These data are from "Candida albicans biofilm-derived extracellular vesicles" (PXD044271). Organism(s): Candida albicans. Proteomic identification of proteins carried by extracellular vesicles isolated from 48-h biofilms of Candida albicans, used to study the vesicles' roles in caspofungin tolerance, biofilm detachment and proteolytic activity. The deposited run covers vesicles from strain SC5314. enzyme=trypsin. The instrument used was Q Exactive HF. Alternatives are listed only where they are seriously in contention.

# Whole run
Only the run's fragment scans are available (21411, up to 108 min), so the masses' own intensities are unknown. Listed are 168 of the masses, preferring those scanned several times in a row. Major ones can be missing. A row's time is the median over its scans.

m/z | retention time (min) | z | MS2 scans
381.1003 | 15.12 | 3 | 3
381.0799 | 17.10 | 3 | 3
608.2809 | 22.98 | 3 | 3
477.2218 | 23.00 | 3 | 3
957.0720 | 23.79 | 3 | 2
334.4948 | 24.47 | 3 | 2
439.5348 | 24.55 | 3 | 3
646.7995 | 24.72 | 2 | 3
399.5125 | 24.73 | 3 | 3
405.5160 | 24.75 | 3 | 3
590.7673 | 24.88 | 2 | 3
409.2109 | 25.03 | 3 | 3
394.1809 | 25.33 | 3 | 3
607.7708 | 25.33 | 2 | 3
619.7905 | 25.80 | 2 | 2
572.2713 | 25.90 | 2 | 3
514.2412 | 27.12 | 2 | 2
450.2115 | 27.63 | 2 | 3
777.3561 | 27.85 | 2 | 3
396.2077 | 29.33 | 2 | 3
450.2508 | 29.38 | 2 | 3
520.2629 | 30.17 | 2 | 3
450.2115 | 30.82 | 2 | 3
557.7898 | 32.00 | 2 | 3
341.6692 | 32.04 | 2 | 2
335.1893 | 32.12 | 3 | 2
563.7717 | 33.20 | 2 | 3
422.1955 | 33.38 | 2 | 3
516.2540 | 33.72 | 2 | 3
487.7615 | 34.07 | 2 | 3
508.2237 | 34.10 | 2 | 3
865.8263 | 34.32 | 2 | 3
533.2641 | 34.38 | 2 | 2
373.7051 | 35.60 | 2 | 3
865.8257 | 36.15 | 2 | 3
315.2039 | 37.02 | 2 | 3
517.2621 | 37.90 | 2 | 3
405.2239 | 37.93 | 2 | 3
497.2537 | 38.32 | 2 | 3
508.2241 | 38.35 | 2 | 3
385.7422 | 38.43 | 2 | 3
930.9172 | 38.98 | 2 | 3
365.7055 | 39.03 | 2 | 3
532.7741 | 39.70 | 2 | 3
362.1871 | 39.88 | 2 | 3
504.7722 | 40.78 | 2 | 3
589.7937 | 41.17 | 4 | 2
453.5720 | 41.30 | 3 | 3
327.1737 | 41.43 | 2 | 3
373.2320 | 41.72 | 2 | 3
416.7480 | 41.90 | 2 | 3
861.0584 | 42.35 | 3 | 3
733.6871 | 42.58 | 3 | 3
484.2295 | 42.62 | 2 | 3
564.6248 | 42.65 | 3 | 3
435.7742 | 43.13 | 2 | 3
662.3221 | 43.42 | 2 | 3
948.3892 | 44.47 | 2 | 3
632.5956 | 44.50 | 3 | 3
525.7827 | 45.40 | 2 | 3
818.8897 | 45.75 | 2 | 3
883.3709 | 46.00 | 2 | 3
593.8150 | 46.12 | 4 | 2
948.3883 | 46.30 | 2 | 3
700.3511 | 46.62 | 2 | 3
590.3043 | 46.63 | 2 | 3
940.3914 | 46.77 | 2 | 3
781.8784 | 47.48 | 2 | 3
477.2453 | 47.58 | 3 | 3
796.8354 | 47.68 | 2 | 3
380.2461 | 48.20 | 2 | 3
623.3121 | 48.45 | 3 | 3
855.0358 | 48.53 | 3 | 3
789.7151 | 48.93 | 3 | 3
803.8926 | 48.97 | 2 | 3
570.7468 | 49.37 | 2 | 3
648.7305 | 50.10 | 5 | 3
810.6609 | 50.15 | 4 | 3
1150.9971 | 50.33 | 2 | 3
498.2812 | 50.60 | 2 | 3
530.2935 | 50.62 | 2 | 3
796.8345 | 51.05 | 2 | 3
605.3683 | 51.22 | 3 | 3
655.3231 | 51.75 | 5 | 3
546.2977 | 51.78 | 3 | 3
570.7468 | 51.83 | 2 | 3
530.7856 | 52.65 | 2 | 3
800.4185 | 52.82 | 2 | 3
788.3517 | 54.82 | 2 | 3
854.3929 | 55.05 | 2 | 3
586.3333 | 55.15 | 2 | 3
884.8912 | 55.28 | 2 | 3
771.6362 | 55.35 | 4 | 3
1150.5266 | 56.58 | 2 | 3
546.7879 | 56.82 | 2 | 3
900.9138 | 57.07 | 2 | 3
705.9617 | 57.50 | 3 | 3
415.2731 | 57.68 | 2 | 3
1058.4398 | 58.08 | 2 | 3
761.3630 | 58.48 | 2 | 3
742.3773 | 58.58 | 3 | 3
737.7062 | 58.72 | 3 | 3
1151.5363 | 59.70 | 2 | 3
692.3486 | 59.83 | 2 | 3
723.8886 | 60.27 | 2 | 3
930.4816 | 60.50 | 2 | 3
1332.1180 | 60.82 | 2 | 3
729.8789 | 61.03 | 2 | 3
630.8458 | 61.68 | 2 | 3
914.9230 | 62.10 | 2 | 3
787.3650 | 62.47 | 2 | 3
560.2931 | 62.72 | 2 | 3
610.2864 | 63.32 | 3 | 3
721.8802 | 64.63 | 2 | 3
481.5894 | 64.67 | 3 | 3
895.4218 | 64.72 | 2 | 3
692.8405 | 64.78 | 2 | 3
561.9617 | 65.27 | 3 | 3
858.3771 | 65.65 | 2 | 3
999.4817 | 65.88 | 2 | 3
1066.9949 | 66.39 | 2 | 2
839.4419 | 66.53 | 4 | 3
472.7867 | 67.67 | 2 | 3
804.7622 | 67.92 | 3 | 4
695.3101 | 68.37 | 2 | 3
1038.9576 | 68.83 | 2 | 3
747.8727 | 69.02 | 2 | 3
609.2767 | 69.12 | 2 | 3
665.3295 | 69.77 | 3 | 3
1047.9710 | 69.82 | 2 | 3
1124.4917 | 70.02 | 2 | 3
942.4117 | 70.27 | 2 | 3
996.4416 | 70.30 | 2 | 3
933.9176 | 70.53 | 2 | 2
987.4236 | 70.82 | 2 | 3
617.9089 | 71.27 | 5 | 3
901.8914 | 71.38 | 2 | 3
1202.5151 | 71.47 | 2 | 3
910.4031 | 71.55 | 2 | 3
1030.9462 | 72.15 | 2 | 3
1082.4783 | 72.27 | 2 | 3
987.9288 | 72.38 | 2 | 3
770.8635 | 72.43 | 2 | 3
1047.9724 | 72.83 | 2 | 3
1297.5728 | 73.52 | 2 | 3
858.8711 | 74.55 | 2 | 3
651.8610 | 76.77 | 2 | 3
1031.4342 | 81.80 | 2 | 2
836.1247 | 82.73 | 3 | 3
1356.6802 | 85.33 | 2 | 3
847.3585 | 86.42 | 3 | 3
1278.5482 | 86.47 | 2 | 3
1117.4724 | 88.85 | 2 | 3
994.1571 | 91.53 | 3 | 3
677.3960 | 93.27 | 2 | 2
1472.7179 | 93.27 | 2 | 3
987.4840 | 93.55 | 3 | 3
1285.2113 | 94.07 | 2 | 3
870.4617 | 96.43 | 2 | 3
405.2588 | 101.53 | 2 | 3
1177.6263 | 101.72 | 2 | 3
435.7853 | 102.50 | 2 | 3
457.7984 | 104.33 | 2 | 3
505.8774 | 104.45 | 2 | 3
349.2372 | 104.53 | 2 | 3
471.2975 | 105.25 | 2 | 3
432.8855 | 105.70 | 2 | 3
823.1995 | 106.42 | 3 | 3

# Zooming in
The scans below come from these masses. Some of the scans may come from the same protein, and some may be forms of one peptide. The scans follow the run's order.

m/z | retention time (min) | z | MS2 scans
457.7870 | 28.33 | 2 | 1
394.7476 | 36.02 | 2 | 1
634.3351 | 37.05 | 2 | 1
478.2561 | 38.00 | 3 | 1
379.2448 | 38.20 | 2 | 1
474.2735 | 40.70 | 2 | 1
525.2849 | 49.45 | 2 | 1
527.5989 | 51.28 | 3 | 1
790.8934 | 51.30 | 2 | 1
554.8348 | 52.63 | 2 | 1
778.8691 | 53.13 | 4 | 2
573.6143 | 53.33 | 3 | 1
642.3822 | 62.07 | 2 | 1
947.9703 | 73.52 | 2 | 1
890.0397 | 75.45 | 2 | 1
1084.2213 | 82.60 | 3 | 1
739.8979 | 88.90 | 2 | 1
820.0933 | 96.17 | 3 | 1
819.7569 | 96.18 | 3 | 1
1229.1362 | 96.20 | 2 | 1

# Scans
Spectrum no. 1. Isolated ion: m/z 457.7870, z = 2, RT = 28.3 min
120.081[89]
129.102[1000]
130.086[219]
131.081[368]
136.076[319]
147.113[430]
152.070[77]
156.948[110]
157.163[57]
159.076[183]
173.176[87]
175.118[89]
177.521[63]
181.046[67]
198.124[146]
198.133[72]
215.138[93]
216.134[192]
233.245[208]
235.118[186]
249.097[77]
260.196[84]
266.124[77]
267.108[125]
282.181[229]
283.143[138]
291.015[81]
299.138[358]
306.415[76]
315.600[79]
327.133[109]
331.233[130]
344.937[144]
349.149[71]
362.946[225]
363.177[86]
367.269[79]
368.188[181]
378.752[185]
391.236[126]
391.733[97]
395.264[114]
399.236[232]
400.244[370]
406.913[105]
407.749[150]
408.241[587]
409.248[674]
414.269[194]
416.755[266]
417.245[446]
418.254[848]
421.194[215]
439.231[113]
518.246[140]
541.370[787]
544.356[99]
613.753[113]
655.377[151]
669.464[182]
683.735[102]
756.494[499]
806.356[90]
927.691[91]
ID: SASKPIALK (0.98)
Protein: AMP-activated protein kinase glycogen-binding domain-containing protein (CAALFM_C101930WA, A0A1D8PCL8)
Matched peaks: 147.11: y1, 260.20: y2, 331.23: y3, 541.37: y5, 669.46: y6, 756.49: y7, 378.75: y7(2+), 414.27: y8(2+), 159.08: b2, 655.38: b7, 129.10: y1-18, 130.09: y1-17, 131.08: a2, 282.18: internal PIA, 395.26: internal PIAL

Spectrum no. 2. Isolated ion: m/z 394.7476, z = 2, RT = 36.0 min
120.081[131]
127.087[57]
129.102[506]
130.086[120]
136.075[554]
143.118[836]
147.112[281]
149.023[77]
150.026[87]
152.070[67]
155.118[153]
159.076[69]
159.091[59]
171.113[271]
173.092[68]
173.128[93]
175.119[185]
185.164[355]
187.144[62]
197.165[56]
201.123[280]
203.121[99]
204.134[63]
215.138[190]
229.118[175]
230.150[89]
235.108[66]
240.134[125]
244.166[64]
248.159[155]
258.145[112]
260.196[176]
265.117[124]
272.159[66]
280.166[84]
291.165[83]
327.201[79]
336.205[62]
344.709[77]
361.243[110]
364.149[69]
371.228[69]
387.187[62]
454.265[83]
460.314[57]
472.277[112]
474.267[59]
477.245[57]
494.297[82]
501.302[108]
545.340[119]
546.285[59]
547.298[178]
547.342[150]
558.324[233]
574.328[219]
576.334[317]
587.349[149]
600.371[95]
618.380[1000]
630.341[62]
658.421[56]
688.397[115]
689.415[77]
ID: AVASVLTK (0.95)
Protein: K Homology domain-containing protein (CAALFM_C111860WA, A0A1D8PF90)
Matched peaks: 147.11: y1, 248.16: y2, 361.24: y3, 460.31: y4, 547.34: y5, 618.38: y6, 171.11: b2, 129.10: y1-18, 130.09: y1-17, 230.15: y2-18, 600.37: y6-18, 143.12: a2, 240.13: internal VAS-18, 258.15: internal VAS, 371.23: internal ASVL

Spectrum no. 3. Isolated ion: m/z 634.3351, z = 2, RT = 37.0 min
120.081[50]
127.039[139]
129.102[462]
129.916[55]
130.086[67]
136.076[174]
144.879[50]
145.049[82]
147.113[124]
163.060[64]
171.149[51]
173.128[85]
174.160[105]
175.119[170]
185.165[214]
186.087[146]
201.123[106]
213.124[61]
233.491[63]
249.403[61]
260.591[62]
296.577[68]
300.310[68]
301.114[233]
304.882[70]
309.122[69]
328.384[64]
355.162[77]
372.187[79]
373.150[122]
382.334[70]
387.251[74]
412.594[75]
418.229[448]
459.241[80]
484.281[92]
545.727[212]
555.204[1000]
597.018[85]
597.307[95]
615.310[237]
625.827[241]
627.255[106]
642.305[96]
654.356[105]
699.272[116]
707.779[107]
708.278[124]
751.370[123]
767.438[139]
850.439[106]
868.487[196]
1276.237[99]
ID: ANDVTIHVPSSK (0.99)
Protein: K Homology domain-containing protein (CAALFM_C111860WA, A0A1D8PF90)
Matched peaks: 147.11: y1, 418.23: y4, 654.36: y6, 767.44: y7, 868.49: y8, 484.28: y9(2+), 186.09: b2, 301.11: b3, 751.37: b7, 850.44: b8, 129.10: y1-18, 130.09: y1-17, 625.83: p-17(2+)

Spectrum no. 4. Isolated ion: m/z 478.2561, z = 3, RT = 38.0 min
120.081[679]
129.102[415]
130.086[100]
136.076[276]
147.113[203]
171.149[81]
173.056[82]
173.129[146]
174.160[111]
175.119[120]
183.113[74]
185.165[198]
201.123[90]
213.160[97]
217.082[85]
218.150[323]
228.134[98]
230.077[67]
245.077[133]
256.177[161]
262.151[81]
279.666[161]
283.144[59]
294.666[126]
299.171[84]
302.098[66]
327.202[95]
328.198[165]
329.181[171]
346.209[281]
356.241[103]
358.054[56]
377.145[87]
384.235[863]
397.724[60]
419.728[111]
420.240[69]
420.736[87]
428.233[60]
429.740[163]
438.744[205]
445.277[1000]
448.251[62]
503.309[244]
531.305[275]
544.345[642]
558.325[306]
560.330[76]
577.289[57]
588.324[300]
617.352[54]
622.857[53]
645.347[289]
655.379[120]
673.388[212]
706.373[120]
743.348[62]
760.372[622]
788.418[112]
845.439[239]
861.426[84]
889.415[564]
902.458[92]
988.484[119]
ID: RVQFGGDEVVQAK (0.99)
Protein: Malate dehydrogenase, cytoplasmic (MDH1, P83778)
Matched peaks: 147.11: y1, 218.15: y2, 346.21: y3, 445.28: y4, 544.35: y5, 673.39: y6, 788.42: y7, 845.44: y8, 902.46: y9, 256.18: b2, 384.24: b3, 531.31: b4, 588.32: b5, 294.67: b5(2+), 645.35: b6, 760.37: b7, 889.42: b8, 988.48: b9, 129.10: y1-18, 130.09: y1-17, 201.12: y2-17, 328.20: y3-18, 329.18: y3-17, 655.38: y6-18, 120.08: b2-17(2+), 743.35: b7-17, 356.24: a3, 503.31: a4, 560.33: a5, 617.35: a6, 861.43: a8, 173.06: internal GD, 217.08: internal DE-28, 228.13: internal VQ, 230.08: internal GGD, 245.08: internal DE, 299.17: internal VQA, 302.10: internal GDE, 327.20: internal VVQ, 377.15: internal FGGD

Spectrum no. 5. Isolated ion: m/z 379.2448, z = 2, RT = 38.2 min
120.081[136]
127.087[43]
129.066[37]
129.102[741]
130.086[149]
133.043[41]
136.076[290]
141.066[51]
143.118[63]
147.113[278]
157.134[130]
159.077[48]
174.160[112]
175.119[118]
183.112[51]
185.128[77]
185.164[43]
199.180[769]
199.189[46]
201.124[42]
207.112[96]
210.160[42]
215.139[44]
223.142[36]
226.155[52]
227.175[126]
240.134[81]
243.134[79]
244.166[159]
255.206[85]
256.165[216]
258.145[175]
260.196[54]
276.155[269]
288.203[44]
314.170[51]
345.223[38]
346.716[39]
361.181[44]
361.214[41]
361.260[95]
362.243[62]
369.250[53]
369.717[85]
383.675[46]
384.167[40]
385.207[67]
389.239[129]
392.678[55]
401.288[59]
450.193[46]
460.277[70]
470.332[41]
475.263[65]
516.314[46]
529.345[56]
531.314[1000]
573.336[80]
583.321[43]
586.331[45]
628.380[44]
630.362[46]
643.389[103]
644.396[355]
ID: IIAAIEK (0.50); else ILAALEK (0.50)
These differ only by I and L, which have the same mass.
Protein: K Homology domain-containing protein (CAALFM_C111860WA, A0A1D8PF90)
Matched peaks (top candidate): 147.11: y1, 276.16: y2, 389.24: y3, 460.28: y4, 531.31: y5, 644.40: y6, 227.18: b2, 369.25: b4, 129.10: y1-18, 130.09: y1-17, 258.15: y2-18, 199.18: a2, 157.13: internal IA-28, 185.13: internal IA, 215.14: internal IE-28, 243.13: internal IE, 256.17: internal IAA, 314.17: internal AIE, 385.21: internal AAIE

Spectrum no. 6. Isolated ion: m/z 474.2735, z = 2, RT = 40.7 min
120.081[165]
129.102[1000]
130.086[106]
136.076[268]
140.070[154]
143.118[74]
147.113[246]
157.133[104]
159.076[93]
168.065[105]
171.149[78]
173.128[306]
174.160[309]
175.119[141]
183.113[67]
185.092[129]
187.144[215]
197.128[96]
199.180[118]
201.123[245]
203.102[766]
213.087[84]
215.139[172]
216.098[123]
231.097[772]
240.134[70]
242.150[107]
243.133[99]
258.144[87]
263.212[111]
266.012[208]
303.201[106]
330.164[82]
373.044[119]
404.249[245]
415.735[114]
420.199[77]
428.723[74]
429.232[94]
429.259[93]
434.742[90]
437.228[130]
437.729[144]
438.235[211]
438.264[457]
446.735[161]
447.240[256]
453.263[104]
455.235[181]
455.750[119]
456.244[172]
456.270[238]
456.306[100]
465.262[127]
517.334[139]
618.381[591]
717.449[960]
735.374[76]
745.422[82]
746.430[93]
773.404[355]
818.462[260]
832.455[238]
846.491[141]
ID: TEVTITGVK (0.99)
Protein: K Homology domain-containing protein (CAALFM_C111860WA, A0A1D8PF90)
Matched peaks: 147.11: y1, 303.20: y3, 404.25: y4, 517.33: y5, 618.38: y6, 717.45: y7, 846.49: y8, 231.10: b2, 330.16: b3, 129.10: y1-18, 130.09: y1-17, 213.09: b2-18, 203.10: a2, 240.13: internal TGV-18, 258.14: internal TGV

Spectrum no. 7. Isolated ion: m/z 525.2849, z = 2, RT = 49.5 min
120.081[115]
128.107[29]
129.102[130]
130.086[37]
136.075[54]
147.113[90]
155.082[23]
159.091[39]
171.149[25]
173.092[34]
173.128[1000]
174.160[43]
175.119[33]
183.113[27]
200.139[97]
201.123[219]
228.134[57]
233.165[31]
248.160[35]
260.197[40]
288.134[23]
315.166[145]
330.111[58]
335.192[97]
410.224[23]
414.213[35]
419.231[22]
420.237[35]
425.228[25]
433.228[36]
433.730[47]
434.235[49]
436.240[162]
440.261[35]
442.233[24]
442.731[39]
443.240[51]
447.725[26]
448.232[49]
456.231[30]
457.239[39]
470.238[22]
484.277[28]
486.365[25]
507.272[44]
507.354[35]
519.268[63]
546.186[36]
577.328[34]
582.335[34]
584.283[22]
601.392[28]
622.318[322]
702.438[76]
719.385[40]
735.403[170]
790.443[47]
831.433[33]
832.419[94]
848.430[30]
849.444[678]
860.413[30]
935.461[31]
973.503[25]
ID: SINLWTSTK (0.99)
Protein: Ceramide-binding protein SVF1 (SVF1, Q5ABA2)
Matched peaks: 147.11: y1, 248.16: y2, 335.19: y3, 436.24: y4, 622.32: y5, 735.40: y6, 849.44: y7, 425.23: y7(2+), 201.12: b2, 315.17: b3, 129.10: y1-18, 130.09: y1-17, 831.43: y7-18, 832.42: y7-17, 183.11: b2-18, 173.13: a2, 200.14: internal IN-28, 228.13: internal IN, 288.13: internal WT, 414.21: internal NLW, 159.09: immonium W

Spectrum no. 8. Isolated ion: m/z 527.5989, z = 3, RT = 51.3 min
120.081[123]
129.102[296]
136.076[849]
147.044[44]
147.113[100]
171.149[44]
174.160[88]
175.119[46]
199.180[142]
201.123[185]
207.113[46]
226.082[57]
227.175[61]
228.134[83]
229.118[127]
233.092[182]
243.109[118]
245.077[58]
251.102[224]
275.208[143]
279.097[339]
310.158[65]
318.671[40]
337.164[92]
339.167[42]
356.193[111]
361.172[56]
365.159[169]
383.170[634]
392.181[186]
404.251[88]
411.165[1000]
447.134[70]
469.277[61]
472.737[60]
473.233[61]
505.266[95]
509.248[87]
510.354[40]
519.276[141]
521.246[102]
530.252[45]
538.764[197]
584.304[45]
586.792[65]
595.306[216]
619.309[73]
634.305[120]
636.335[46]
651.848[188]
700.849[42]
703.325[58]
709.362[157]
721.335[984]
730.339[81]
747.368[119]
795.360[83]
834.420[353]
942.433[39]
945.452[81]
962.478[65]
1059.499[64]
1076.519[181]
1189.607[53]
ID: YDILNQISDDEKK (0.99)
Protein: Malate dehydrogenase, cytoplasmic (MDH1, P83778)
Matched peaks: 147.11: y1, 275.21: y2, 404.25: y3, 519.28: y4, 634.31: y5, 721.34: y6, 361.17: y6(2+), 834.42: y7, 962.48: y8, 1076.52: y9, 538.76: y9(2+), 1189.61: y10, 595.31: y10(2+), 651.85: y11(2+), 709.36: y12(2+), 279.10: b2, 392.18: b3, 505.27: b4, 619.31: b5, 747.37: b6, 129.10: y1-18, 703.33: y6-18, 945.45: y8-17, 472.74: y8-18(2+), 473.23: y8-17(2+), 1059.50: y9-17, 530.25: y9-17(2+), 586.79: y10-17(2+), 700.85: y12-17(2+), 730.34: b6-17, 251.10: a2, 199.18: internal IL-28, 201.12: internal IS, 227.18: internal IL, 228.13: internal LN, 229.12: internal DI, 243.11: internal NQ, 245.08: internal DE, 356.19: internal LNQ, 447.13: internal SDDE, 469.28: internal ILNQ, 136.08: immonium Y

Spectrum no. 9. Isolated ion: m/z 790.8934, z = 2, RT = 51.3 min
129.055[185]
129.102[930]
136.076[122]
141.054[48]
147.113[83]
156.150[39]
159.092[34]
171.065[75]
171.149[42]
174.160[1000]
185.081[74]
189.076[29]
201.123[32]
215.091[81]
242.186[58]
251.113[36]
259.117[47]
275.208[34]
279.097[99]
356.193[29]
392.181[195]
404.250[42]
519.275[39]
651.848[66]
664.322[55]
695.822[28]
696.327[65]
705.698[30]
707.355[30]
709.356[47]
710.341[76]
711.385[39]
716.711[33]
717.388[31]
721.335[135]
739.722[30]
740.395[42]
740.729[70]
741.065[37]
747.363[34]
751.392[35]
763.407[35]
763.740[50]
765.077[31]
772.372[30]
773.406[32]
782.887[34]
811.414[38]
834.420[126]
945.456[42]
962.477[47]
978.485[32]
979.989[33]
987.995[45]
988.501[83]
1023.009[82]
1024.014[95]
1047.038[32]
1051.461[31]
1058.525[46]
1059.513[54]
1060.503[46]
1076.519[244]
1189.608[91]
Same neutral mass as scan 8, at another charge and at about the same time. Recurring here: scan 8's y4, y6, y7, y8, y9, y10, y11(2+) and y12(2+).
ID: YDILNQISDDEKK (0.99)
Protein: Malate dehydrogenase, cytoplasmic (MDH1, P83778)
Matched peaks: 147.11: y1, 275.21: y2, 404.25: y3, 519.28: y4, 721.34: y6, 834.42: y7, 962.48: y8, 1076.52: y9, 1189.61: y10, 651.85: y11(2+), 709.36: y12(2+), 279.10: b2, 392.18: b3, 747.36: b6, 129.10: y1-18, 945.46: y8-17, 356.19: internal LNQ, 136.08: immonium Y

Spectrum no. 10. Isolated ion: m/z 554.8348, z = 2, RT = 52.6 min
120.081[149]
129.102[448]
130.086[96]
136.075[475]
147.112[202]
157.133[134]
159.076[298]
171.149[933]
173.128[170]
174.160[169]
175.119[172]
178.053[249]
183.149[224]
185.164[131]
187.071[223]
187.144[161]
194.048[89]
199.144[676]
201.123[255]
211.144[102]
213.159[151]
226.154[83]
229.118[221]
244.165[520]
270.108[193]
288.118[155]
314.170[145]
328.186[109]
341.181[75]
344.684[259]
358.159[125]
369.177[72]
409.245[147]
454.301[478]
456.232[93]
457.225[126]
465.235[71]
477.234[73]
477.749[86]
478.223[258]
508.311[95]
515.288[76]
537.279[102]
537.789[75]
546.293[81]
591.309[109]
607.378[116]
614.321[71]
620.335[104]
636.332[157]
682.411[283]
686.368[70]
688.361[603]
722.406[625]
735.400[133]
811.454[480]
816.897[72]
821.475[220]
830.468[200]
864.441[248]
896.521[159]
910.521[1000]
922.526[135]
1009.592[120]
ID: VVVEEVPIPK (0.99)
Protein: K Homology domain-containing protein (CAALFM_C111860WA, A0A1D8PF90)
Matched peaks: 147.11: y1, 244.17: y2, 454.30: y4, 682.41: y6, 811.45: y7, 910.52: y8, 1009.59: y9, 199.14: b2, 129.10: y1-18, 130.09: y1-17, 226.15: y2-18, 409.25: b4-18, 171.15: a2, 328.19: internal VVE, 358.16: internal VEE, 457.23: internal VVEE

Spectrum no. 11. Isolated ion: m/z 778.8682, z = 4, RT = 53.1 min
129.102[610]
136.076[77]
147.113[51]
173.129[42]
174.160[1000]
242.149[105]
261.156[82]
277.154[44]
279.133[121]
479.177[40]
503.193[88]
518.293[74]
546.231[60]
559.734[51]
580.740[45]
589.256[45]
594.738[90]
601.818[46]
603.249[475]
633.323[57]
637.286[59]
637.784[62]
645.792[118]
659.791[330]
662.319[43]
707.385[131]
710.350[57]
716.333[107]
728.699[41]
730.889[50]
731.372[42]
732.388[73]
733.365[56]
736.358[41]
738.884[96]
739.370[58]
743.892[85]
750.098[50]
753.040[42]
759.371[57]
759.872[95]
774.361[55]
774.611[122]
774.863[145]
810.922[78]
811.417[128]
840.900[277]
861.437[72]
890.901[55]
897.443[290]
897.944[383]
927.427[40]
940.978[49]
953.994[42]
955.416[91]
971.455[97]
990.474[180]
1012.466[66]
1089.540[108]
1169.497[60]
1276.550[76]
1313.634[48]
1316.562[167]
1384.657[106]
ID: VTHDEHGNSNNIIYADELVEEVDKENK with an M+1 precursor (0.99)
Protein: AMP-activated protein kinase glycogen-binding domain-containing protein (CAALFM_C101930WA, A0A1D8PCL8)
Matched peaks: 147.11: y1, 261.16: y2, 518.29: y4, 633.32: y5, 732.39: y6, 861.44: y7, 990.47: y8, 1089.54: y9, 601.82: y10(2+), 759.37: y13(2+), 840.90: y14(2+), 897.44: y15(2+), 953.99: y16(2+), 546.23: b10(2+), 603.25: b11(2+), 659.79: b12(2+), 716.33: b13(2+), 890.90: b16(2+), 955.42: b17(2+), 637.29: b17(3+), 129.10: y1-18, 594.74: b11-17(2+), 173.13: a2, 774.36: p-17(4+), 479.18: internal YADE, 136.08: immonium Y, 759.87: y13(2+) M+1, 774.61: p-17(4+) M+1, 774.86: p-17(4+) M+2, 897.94: y15(2+) M+1

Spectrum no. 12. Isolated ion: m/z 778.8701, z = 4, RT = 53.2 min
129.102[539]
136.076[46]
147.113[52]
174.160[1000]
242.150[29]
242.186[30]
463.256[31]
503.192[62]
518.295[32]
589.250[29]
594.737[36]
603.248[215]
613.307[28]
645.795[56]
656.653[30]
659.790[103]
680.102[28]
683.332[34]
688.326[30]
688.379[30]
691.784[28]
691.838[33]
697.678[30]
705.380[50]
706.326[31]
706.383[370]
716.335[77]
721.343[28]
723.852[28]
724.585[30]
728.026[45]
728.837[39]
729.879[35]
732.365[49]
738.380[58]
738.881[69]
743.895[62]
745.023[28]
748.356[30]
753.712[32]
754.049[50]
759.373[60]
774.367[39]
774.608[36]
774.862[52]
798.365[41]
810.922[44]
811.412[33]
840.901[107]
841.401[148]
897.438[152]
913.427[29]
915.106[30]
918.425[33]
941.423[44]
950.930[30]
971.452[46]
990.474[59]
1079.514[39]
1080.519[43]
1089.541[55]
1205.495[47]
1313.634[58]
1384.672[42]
ID: VTHDEHGNSNNIIYADELVEEVDKENK with an M+1 precursor (0.90)
Protein: AMP-activated protein kinase glycogen-binding domain-containing protein (CAALFM_C101930WA, A0A1D8PCL8)
Matched peaks: 147.11: y1, 518.30: y4, 990.47: y8, 1089.54: y9, 723.85: y12(2+), 759.37: y13(2+), 840.90: y14(2+), 897.44: y15(2+), 1205.50: b11, 603.25: b11(2+), 659.79: b12(2+), 716.34: b13(2+), 129.10: y1-18, 594.74: b11-17(2+), 774.37: p-17(4+), 136.08: immonium Y, 841.40: y14(2+) M+1

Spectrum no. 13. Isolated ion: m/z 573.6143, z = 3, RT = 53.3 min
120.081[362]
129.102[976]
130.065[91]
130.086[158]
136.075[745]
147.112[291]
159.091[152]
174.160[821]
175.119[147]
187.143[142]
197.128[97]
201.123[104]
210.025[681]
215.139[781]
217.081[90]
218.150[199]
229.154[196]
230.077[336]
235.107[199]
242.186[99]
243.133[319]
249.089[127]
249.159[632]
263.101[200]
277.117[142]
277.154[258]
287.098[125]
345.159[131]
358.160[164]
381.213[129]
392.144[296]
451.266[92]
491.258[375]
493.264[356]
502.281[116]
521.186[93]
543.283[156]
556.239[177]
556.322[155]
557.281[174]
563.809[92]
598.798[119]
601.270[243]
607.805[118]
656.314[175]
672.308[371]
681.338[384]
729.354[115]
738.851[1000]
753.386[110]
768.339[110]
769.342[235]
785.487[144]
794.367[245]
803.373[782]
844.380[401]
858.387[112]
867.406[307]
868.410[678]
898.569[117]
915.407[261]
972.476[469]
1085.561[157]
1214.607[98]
ID: LEDFEIKDSNFYAK (0.99)
Protein: Ceramide-binding protein SVF1 (SVF1, Q5ABA2)
Matched peaks: 147.11: y1, 218.15: y2, 381.21: y3, 729.35: y6, 844.38: y7, 972.48: y8, 1085.56: y9, 543.28: y9(2+), 1214.61: y10, 607.81: y10(2+), 681.34: y11(2+), 738.85: y12(2+), 803.37: y13(2+), 243.13: b2, 358.16: b3, 129.10: y1-18, 130.09: y1-17, 201.12: y2-17, 598.80: y10-18(2+), 794.37: y13-18(2+), 215.14: a2, 235.11: internal YA, 242.19: internal IK, 263.10: internal DF, 277.12: internal FE, 392.14: internal EDF, 521.19: internal EDFE, 120.08: immonium F, 136.08: immonium Y

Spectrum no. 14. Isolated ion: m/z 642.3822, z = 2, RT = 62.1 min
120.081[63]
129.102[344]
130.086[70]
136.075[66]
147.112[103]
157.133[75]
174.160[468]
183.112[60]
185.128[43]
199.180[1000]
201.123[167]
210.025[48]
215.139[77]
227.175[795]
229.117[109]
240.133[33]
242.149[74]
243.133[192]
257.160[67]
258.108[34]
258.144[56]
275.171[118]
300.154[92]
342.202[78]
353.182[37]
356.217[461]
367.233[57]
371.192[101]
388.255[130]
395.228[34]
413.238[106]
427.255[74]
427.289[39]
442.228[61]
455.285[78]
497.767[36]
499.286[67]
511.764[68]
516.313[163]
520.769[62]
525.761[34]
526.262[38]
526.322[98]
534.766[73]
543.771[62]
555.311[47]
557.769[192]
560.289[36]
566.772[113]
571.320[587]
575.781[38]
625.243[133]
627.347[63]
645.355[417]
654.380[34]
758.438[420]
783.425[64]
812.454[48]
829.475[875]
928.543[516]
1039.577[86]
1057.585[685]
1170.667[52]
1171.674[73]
ID: LLEVAIEQLQK (0.99)
Protein: Malate dehydrogenase, cytoplasmic (MDH1, P83778)
Matched peaks: 147.11: y1, 275.17: y2, 388.26: y3, 516.31: y4, 645.36: y5, 758.44: y6, 829.48: y7, 928.54: y8, 1057.59: y9, 1170.67: y10, 227.18: b2, 356.22: b3, 455.29: b4, 526.32: b5, 129.10: y1-18, 130.09: y1-17, 257.16: y2-18, 258.14: y2-17, 499.29: y4-17, 627.35: y5-18, 812.45: y7-17, 1039.58: y9-18, 199.18: a2, 427.29: a4, 157.13: internal AI-28, 185.13: internal AI, 201.12: internal EV-28, 215.14: internal LE-28, 229.12: internal EV, 242.15: internal QL, 243.13: internal LE, 258.11: internal EQ, 300.15: internal EVA, 342.20: internal LEV, 353.18: internal IEQ-18, 371.19: internal IEQ, 413.24: internal LEVA, 442.23: internal AIEQ, 1171.67: y10 M+1

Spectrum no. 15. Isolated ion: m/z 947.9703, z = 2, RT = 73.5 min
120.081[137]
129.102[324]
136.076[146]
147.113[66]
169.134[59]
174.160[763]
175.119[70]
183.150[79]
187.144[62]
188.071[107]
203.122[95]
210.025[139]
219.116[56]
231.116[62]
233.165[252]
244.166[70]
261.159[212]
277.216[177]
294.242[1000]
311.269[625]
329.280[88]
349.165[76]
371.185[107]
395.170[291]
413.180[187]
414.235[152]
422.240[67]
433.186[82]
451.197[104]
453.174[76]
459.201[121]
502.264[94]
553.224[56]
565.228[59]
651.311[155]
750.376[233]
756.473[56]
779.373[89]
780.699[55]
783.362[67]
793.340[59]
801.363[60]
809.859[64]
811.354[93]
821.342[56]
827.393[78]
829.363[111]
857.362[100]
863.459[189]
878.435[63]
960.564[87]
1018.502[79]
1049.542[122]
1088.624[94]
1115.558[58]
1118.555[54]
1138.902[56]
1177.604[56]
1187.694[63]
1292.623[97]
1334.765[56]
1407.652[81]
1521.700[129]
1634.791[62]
ID: FIINDDQWIVNDQFK (0.99)
Protein: AMP-activated protein kinase glycogen-binding domain-containing protein (CAALFM_C101930WA, A0A1D8PCL8)
Matched peaks: 147.11: y1, 422.24: y3, 651.31: y5, 750.38: y6, 863.46: y7, 1049.54: y8, 1177.60: y9, 1292.62: y10, 1407.65: y11, 1521.70: y12, 1634.79: y13, 261.16: b2, 129.10: y1-18, 829.36: b7-17, 233.17: a2, 120.08: immonium F

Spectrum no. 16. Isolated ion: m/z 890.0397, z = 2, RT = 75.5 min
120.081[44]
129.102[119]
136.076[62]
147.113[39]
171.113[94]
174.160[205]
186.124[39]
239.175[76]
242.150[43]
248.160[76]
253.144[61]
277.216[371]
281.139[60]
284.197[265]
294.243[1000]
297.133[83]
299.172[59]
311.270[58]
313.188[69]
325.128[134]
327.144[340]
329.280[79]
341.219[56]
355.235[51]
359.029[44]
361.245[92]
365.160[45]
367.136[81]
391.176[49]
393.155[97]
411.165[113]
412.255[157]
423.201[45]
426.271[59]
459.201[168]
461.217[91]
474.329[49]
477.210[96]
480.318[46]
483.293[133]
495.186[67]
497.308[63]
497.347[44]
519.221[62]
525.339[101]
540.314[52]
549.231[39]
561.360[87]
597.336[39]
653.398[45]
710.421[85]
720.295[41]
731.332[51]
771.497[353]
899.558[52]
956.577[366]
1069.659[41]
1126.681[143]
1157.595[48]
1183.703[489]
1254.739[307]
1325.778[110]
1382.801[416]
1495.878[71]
ID: VAILGAAGGIGQPLSLLTK (0.99)
Protein: Malate dehydrogenase, cytoplasmic (MDH1, P83778)
Matched peaks: 147.11: y1, 248.16: y2, 361.25: y3, 474.33: y4, 561.36: y5, 771.50: y7, 899.56: y8, 956.58: y9, 1069.66: y10, 1126.68: y11, 1183.70: y12, 1254.74: y13, 1325.78: y14, 1382.80: y15, 1495.88: y16, 171.11: b2, 284.20: b3, 525.34: b6, 653.40: b8, 710.42: b9, 129.10: y1-18, 497.35: a6, 242.15: internal LGA, 299.17: internal IGQ, 313.19: internal LGAA, 355.24: internal AILG

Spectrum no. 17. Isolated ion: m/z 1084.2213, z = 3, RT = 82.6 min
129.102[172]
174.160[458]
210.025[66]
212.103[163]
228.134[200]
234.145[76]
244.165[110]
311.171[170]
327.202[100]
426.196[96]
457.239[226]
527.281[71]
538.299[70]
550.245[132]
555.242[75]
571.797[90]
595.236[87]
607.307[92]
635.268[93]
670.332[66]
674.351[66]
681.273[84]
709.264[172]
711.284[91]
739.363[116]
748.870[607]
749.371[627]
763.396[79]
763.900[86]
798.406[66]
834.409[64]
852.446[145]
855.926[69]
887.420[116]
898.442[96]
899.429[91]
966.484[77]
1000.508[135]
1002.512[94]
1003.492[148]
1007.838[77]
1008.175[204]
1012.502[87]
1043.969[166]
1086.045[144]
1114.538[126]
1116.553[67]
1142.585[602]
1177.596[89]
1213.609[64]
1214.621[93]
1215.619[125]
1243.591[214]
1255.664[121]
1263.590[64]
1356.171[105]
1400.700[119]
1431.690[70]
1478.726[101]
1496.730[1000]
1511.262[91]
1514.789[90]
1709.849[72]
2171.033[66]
ID: LNPNVDELALFDVVNVPGVGADLSHINSDSK with an M+2 precursor (0.90)
Protein: Malate dehydrogenase, cytoplasmic (MDH1, P83778)
Matched peaks: 234.15: y2, 550.25: y5, 887.42: y8, 1000.51: y9, 1243.59: y12, 1496.73: y15, 748.87: y15(2+), 798.41: y16(2+), 1709.85: y17, 1177.60: y23(2+), 1356.17: y26(2+), 1511.26: y29(2+), 1007.84: y29(3+), 228.13: b2, 538.30: b5, 966.48: b9, 129.10: y1-18, 1478.73: y15-18, 1003.49: y20-17(2+), 311.17: internal PNV, 426.20: internal PNVD, 555.24: internal PNVDE, 749.37: y15(2+) M+1, 1008.18: y29(3+) M+1

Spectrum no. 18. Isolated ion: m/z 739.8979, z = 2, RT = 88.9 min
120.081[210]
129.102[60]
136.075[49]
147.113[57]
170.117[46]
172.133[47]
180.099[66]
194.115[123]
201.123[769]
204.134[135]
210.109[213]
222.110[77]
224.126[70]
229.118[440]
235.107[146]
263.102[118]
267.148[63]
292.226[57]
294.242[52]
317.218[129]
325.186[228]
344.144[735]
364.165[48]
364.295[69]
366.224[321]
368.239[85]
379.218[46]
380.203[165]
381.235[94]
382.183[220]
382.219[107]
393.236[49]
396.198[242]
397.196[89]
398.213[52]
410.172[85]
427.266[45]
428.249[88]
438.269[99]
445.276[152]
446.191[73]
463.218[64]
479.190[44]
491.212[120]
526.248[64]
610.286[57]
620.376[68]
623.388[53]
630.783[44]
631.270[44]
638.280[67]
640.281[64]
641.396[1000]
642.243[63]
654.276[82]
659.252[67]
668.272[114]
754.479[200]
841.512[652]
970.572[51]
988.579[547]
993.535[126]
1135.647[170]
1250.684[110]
ID: DLDFFSLPVQLGK (0.99)
Protein: Malate dehydrogenase, cytoplasmic (MDH1, P83778)
Matched peaks: 147.11: y1, 204.13: y2, 317.22: y3, 445.28: y4, 641.40: y6, 754.48: y7, 841.51: y8, 988.58: y9, 1135.65: y10, 1250.68: y11, 229.12: b2, 344.14: b3, 491.21: b4, 638.28: b5, 129.10: y1-18, 427.27: y4-18, 428.25: y4-17, 970.57: y9-18, 201.12: a2, 463.22: a4, 610.29: a5, 235.11: internal FS, 263.10: internal DF, 325.19: internal PVQ, 410.17: internal DFF, 438.27: internal LPVQ, 120.08: immonium F

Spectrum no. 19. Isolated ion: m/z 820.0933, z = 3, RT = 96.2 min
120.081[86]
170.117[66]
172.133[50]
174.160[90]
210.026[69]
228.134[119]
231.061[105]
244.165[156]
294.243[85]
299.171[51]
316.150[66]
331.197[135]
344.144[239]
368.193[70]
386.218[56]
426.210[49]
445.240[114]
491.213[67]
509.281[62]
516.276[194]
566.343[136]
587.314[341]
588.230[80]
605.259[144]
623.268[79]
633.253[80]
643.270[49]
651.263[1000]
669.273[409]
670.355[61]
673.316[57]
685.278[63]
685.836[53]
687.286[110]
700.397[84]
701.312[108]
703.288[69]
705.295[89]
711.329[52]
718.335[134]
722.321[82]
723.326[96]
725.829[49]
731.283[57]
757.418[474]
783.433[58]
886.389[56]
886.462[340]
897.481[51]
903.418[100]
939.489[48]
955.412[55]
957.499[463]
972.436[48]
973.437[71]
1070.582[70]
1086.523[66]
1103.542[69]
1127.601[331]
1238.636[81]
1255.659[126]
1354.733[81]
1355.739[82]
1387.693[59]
ID: DDLFNINASIVQGLAEGIAANSPK with an M+1 precursor (0.99)
Protein: Malate dehydrogenase, cytoplasmic (MDH1, P83778)
Matched peaks: 244.17: y2, 331.20: y3, 445.24: y4, 516.28: y5, 587.31: y6, 700.40: y7, 757.42: y8, 886.46: y9, 957.50: y10, 1070.58: y11, 1127.60: y12, 1255.66: y13, 1354.73: y14, 231.06: b2, 344.14: b3, 491.21: b4, 605.26: b5, 718.34: b6, 903.42: b8, 1103.54: b10, 1387.69: b13, 939.49: y10-18, 1238.64: y13-17, 588.23: b5-17, 701.31: b6-17, 886.39: b8-17, 972.44: b9-18, 316.15: a3, 228.13: internal NI, 299.17: internal INA, 120.08: immonium F, 973.44: b9-18 M+1, 1355.74: y14 M+1

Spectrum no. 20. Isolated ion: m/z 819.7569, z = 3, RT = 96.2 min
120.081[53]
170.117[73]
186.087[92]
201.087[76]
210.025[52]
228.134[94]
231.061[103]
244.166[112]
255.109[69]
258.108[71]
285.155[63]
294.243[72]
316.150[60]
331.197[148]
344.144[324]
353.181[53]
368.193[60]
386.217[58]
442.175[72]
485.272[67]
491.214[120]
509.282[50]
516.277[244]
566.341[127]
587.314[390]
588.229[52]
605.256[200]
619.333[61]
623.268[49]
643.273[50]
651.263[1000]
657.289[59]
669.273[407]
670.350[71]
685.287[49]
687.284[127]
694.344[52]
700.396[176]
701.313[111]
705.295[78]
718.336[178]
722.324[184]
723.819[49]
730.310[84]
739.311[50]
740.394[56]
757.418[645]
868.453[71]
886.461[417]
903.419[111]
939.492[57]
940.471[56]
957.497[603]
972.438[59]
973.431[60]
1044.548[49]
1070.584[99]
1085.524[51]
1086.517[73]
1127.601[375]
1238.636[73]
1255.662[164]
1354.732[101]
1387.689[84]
ID: DDLFNINASIVQGLAEGIAANSPK (0.99)
Protein: Malate dehydrogenase, cytoplasmic (MDH1, P83778)
Matched peaks: 244.17: y2, 331.20: y3, 516.28: y5, 587.31: y6, 700.40: y7, 757.42: y8, 886.46: y9, 957.50: y10, 1070.58: y11, 1127.60: y12, 1255.66: y13, 1354.73: y14, 231.06: b2, 344.14: b3, 491.21: b4, 605.26: b5, 718.34: b6, 903.42: b8, 1387.69: b13, 285.16: y6-18(2+), 740.39: y8-17, 868.45: y9-18, 939.49: y10-18, 940.47: y10-17, 1238.64: y13-17, 619.33: y13-18(2+), 588.23: b5-17, 701.31: b6-17, 972.44: b9-18, 973.43: b9-17, 1085.52: b10-18, 1086.52: b10-17, 316.15: a3, 186.09: internal NA, 201.09: internal AE, 228.13: internal NI, 258.11: internal AEG, 120.08: immonium F

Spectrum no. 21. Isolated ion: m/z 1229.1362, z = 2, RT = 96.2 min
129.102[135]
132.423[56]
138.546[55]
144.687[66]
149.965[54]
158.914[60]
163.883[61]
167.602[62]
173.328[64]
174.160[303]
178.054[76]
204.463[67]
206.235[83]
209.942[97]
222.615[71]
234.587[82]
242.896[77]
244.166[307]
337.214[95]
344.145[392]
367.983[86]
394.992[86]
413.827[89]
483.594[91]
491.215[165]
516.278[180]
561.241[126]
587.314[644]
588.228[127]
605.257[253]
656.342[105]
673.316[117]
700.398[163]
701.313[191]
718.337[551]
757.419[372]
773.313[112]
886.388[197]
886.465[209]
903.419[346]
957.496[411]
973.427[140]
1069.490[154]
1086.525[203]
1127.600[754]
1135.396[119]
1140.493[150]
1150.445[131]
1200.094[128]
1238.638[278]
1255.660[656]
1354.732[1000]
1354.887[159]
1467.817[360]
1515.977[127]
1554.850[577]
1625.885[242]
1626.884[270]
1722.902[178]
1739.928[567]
Same neutral mass as scan 20, at another charge and at about the same time. The peaks in common include scan 20's y6, y7, y8, y9, y10, y12, y13 and y14.
ID: DDLFNINASIVQGLAEGIAANSPK (0.99)
Protein: Malate dehydrogenase, cytoplasmic (MDH1, P83778)
Matched peaks: 244.17: y2, 516.28: y5, 587.31: y6, 700.40: y7, 757.42: y8, 886.47: y9, 957.50: y10, 1127.60: y12, 1255.66: y13, 1354.73: y14, 1467.82: y15, 1554.85: y16, 1625.89: y17, 1739.93: y18, 344.15: b3, 491.22: b4, 605.26: b5, 718.34: b6, 903.42: b8, 129.10: y1-18, 1238.64: y13-17, 1722.90: y18-17, 588.23: b5-17, 701.31: b6-17, 886.39: b8-17, 973.43: b9-17, 1626.88: y17 M+1

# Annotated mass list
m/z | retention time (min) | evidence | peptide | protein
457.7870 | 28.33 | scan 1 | SASKPIALK | AMP-activated protein kinase glycogen-binding domain-containing protein (A0A1D8PCL8)
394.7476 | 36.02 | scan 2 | AVASVLTK | K Homology domain-containing protein (A0A1D8PF90)
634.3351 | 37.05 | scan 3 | ANDVTIHVPSSK | K Homology domain-containing protein (A0A1D8PF90)
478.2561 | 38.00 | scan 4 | RVQFGGDEVVQAK | MDH1
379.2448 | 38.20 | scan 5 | IIAAIEK (I or L uncertain) | K Homology domain-containing protein (A0A1D8PF90)
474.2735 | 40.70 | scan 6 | TEVTITGVK | K Homology domain-containing protein (A0A1D8PF90)
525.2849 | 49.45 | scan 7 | SINLWTSTK | SVF1
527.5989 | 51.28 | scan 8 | YDILNQISDDEKK | MDH1
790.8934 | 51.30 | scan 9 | YDILNQISDDEKK | MDH1
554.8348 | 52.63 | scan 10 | VVVEEVPIPK | K Homology domain-containing protein (A0A1D8PF90)
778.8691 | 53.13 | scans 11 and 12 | VTHDEHGNSNNIIYADELVEEVDKENK with an M+1 precursor | AMP-activated protein kinase glycogen-binding domain-containing protein (A0A1D8PCL8)
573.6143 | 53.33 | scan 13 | LEDFEIKDSNFYAK | SVF1
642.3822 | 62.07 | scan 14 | LLEVAIEQLQK | MDH1
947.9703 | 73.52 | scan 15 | FIINDDQWIVNDQFK | AMP-activated protein kinase glycogen-binding domain-containing protein (A0A1D8PCL8)
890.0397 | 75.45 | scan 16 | VAILGAAGGIGQPLSLLTK | MDH1
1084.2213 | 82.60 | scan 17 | LNPNVDELALFDVVNVPGVGADLSHINSDSK with an M+2 precursor | MDH1
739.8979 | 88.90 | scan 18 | DLDFFSLPVQLGK | MDH1
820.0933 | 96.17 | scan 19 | DDLFNINASIVQGLAEGIAANSPK with an M+1 precursor | MDH1
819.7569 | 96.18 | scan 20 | DDLFNINASIVQGLAEGIAANSPK | MDH1
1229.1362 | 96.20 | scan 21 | DDLFNINASIVQGLAEGIAANSPK | MDH1

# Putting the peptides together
- Scans 1, 11, 12 and 15: 3 peptides of AMP-activated protein kinase glycogen-binding domain-containing protein (CAALFM_C101930WA, A0A1D8PCL8). These scans cover residues 58-99 and 132-140 of its 366 residues.
- Scans 2, 3, 5, 6 and 10: 5 peptides of K Homology domain-containing protein (CAALFM_C111860WA, A0A1D8PF90). These scans cover residues 344-353, 425-432, 442-453, 698-706 and 950-956 of its 1220 residues.
- Scans 4, 8, 9, 14, 16, 17, 18, 19, 20 and 21: 7 peptides of Malate dehydrogenase, cytoplasmic (MDH1, P83778). These scans cover residues 4-53, 93-116, 216-228, 283-295 and 303-326 of its 337 residues.
- Scans 7 and 13: 2 peptides of Ceramide-binding protein SVF1 (SVF1, Q5ABA2). These scans cover residues 104-126 of its 382 residues.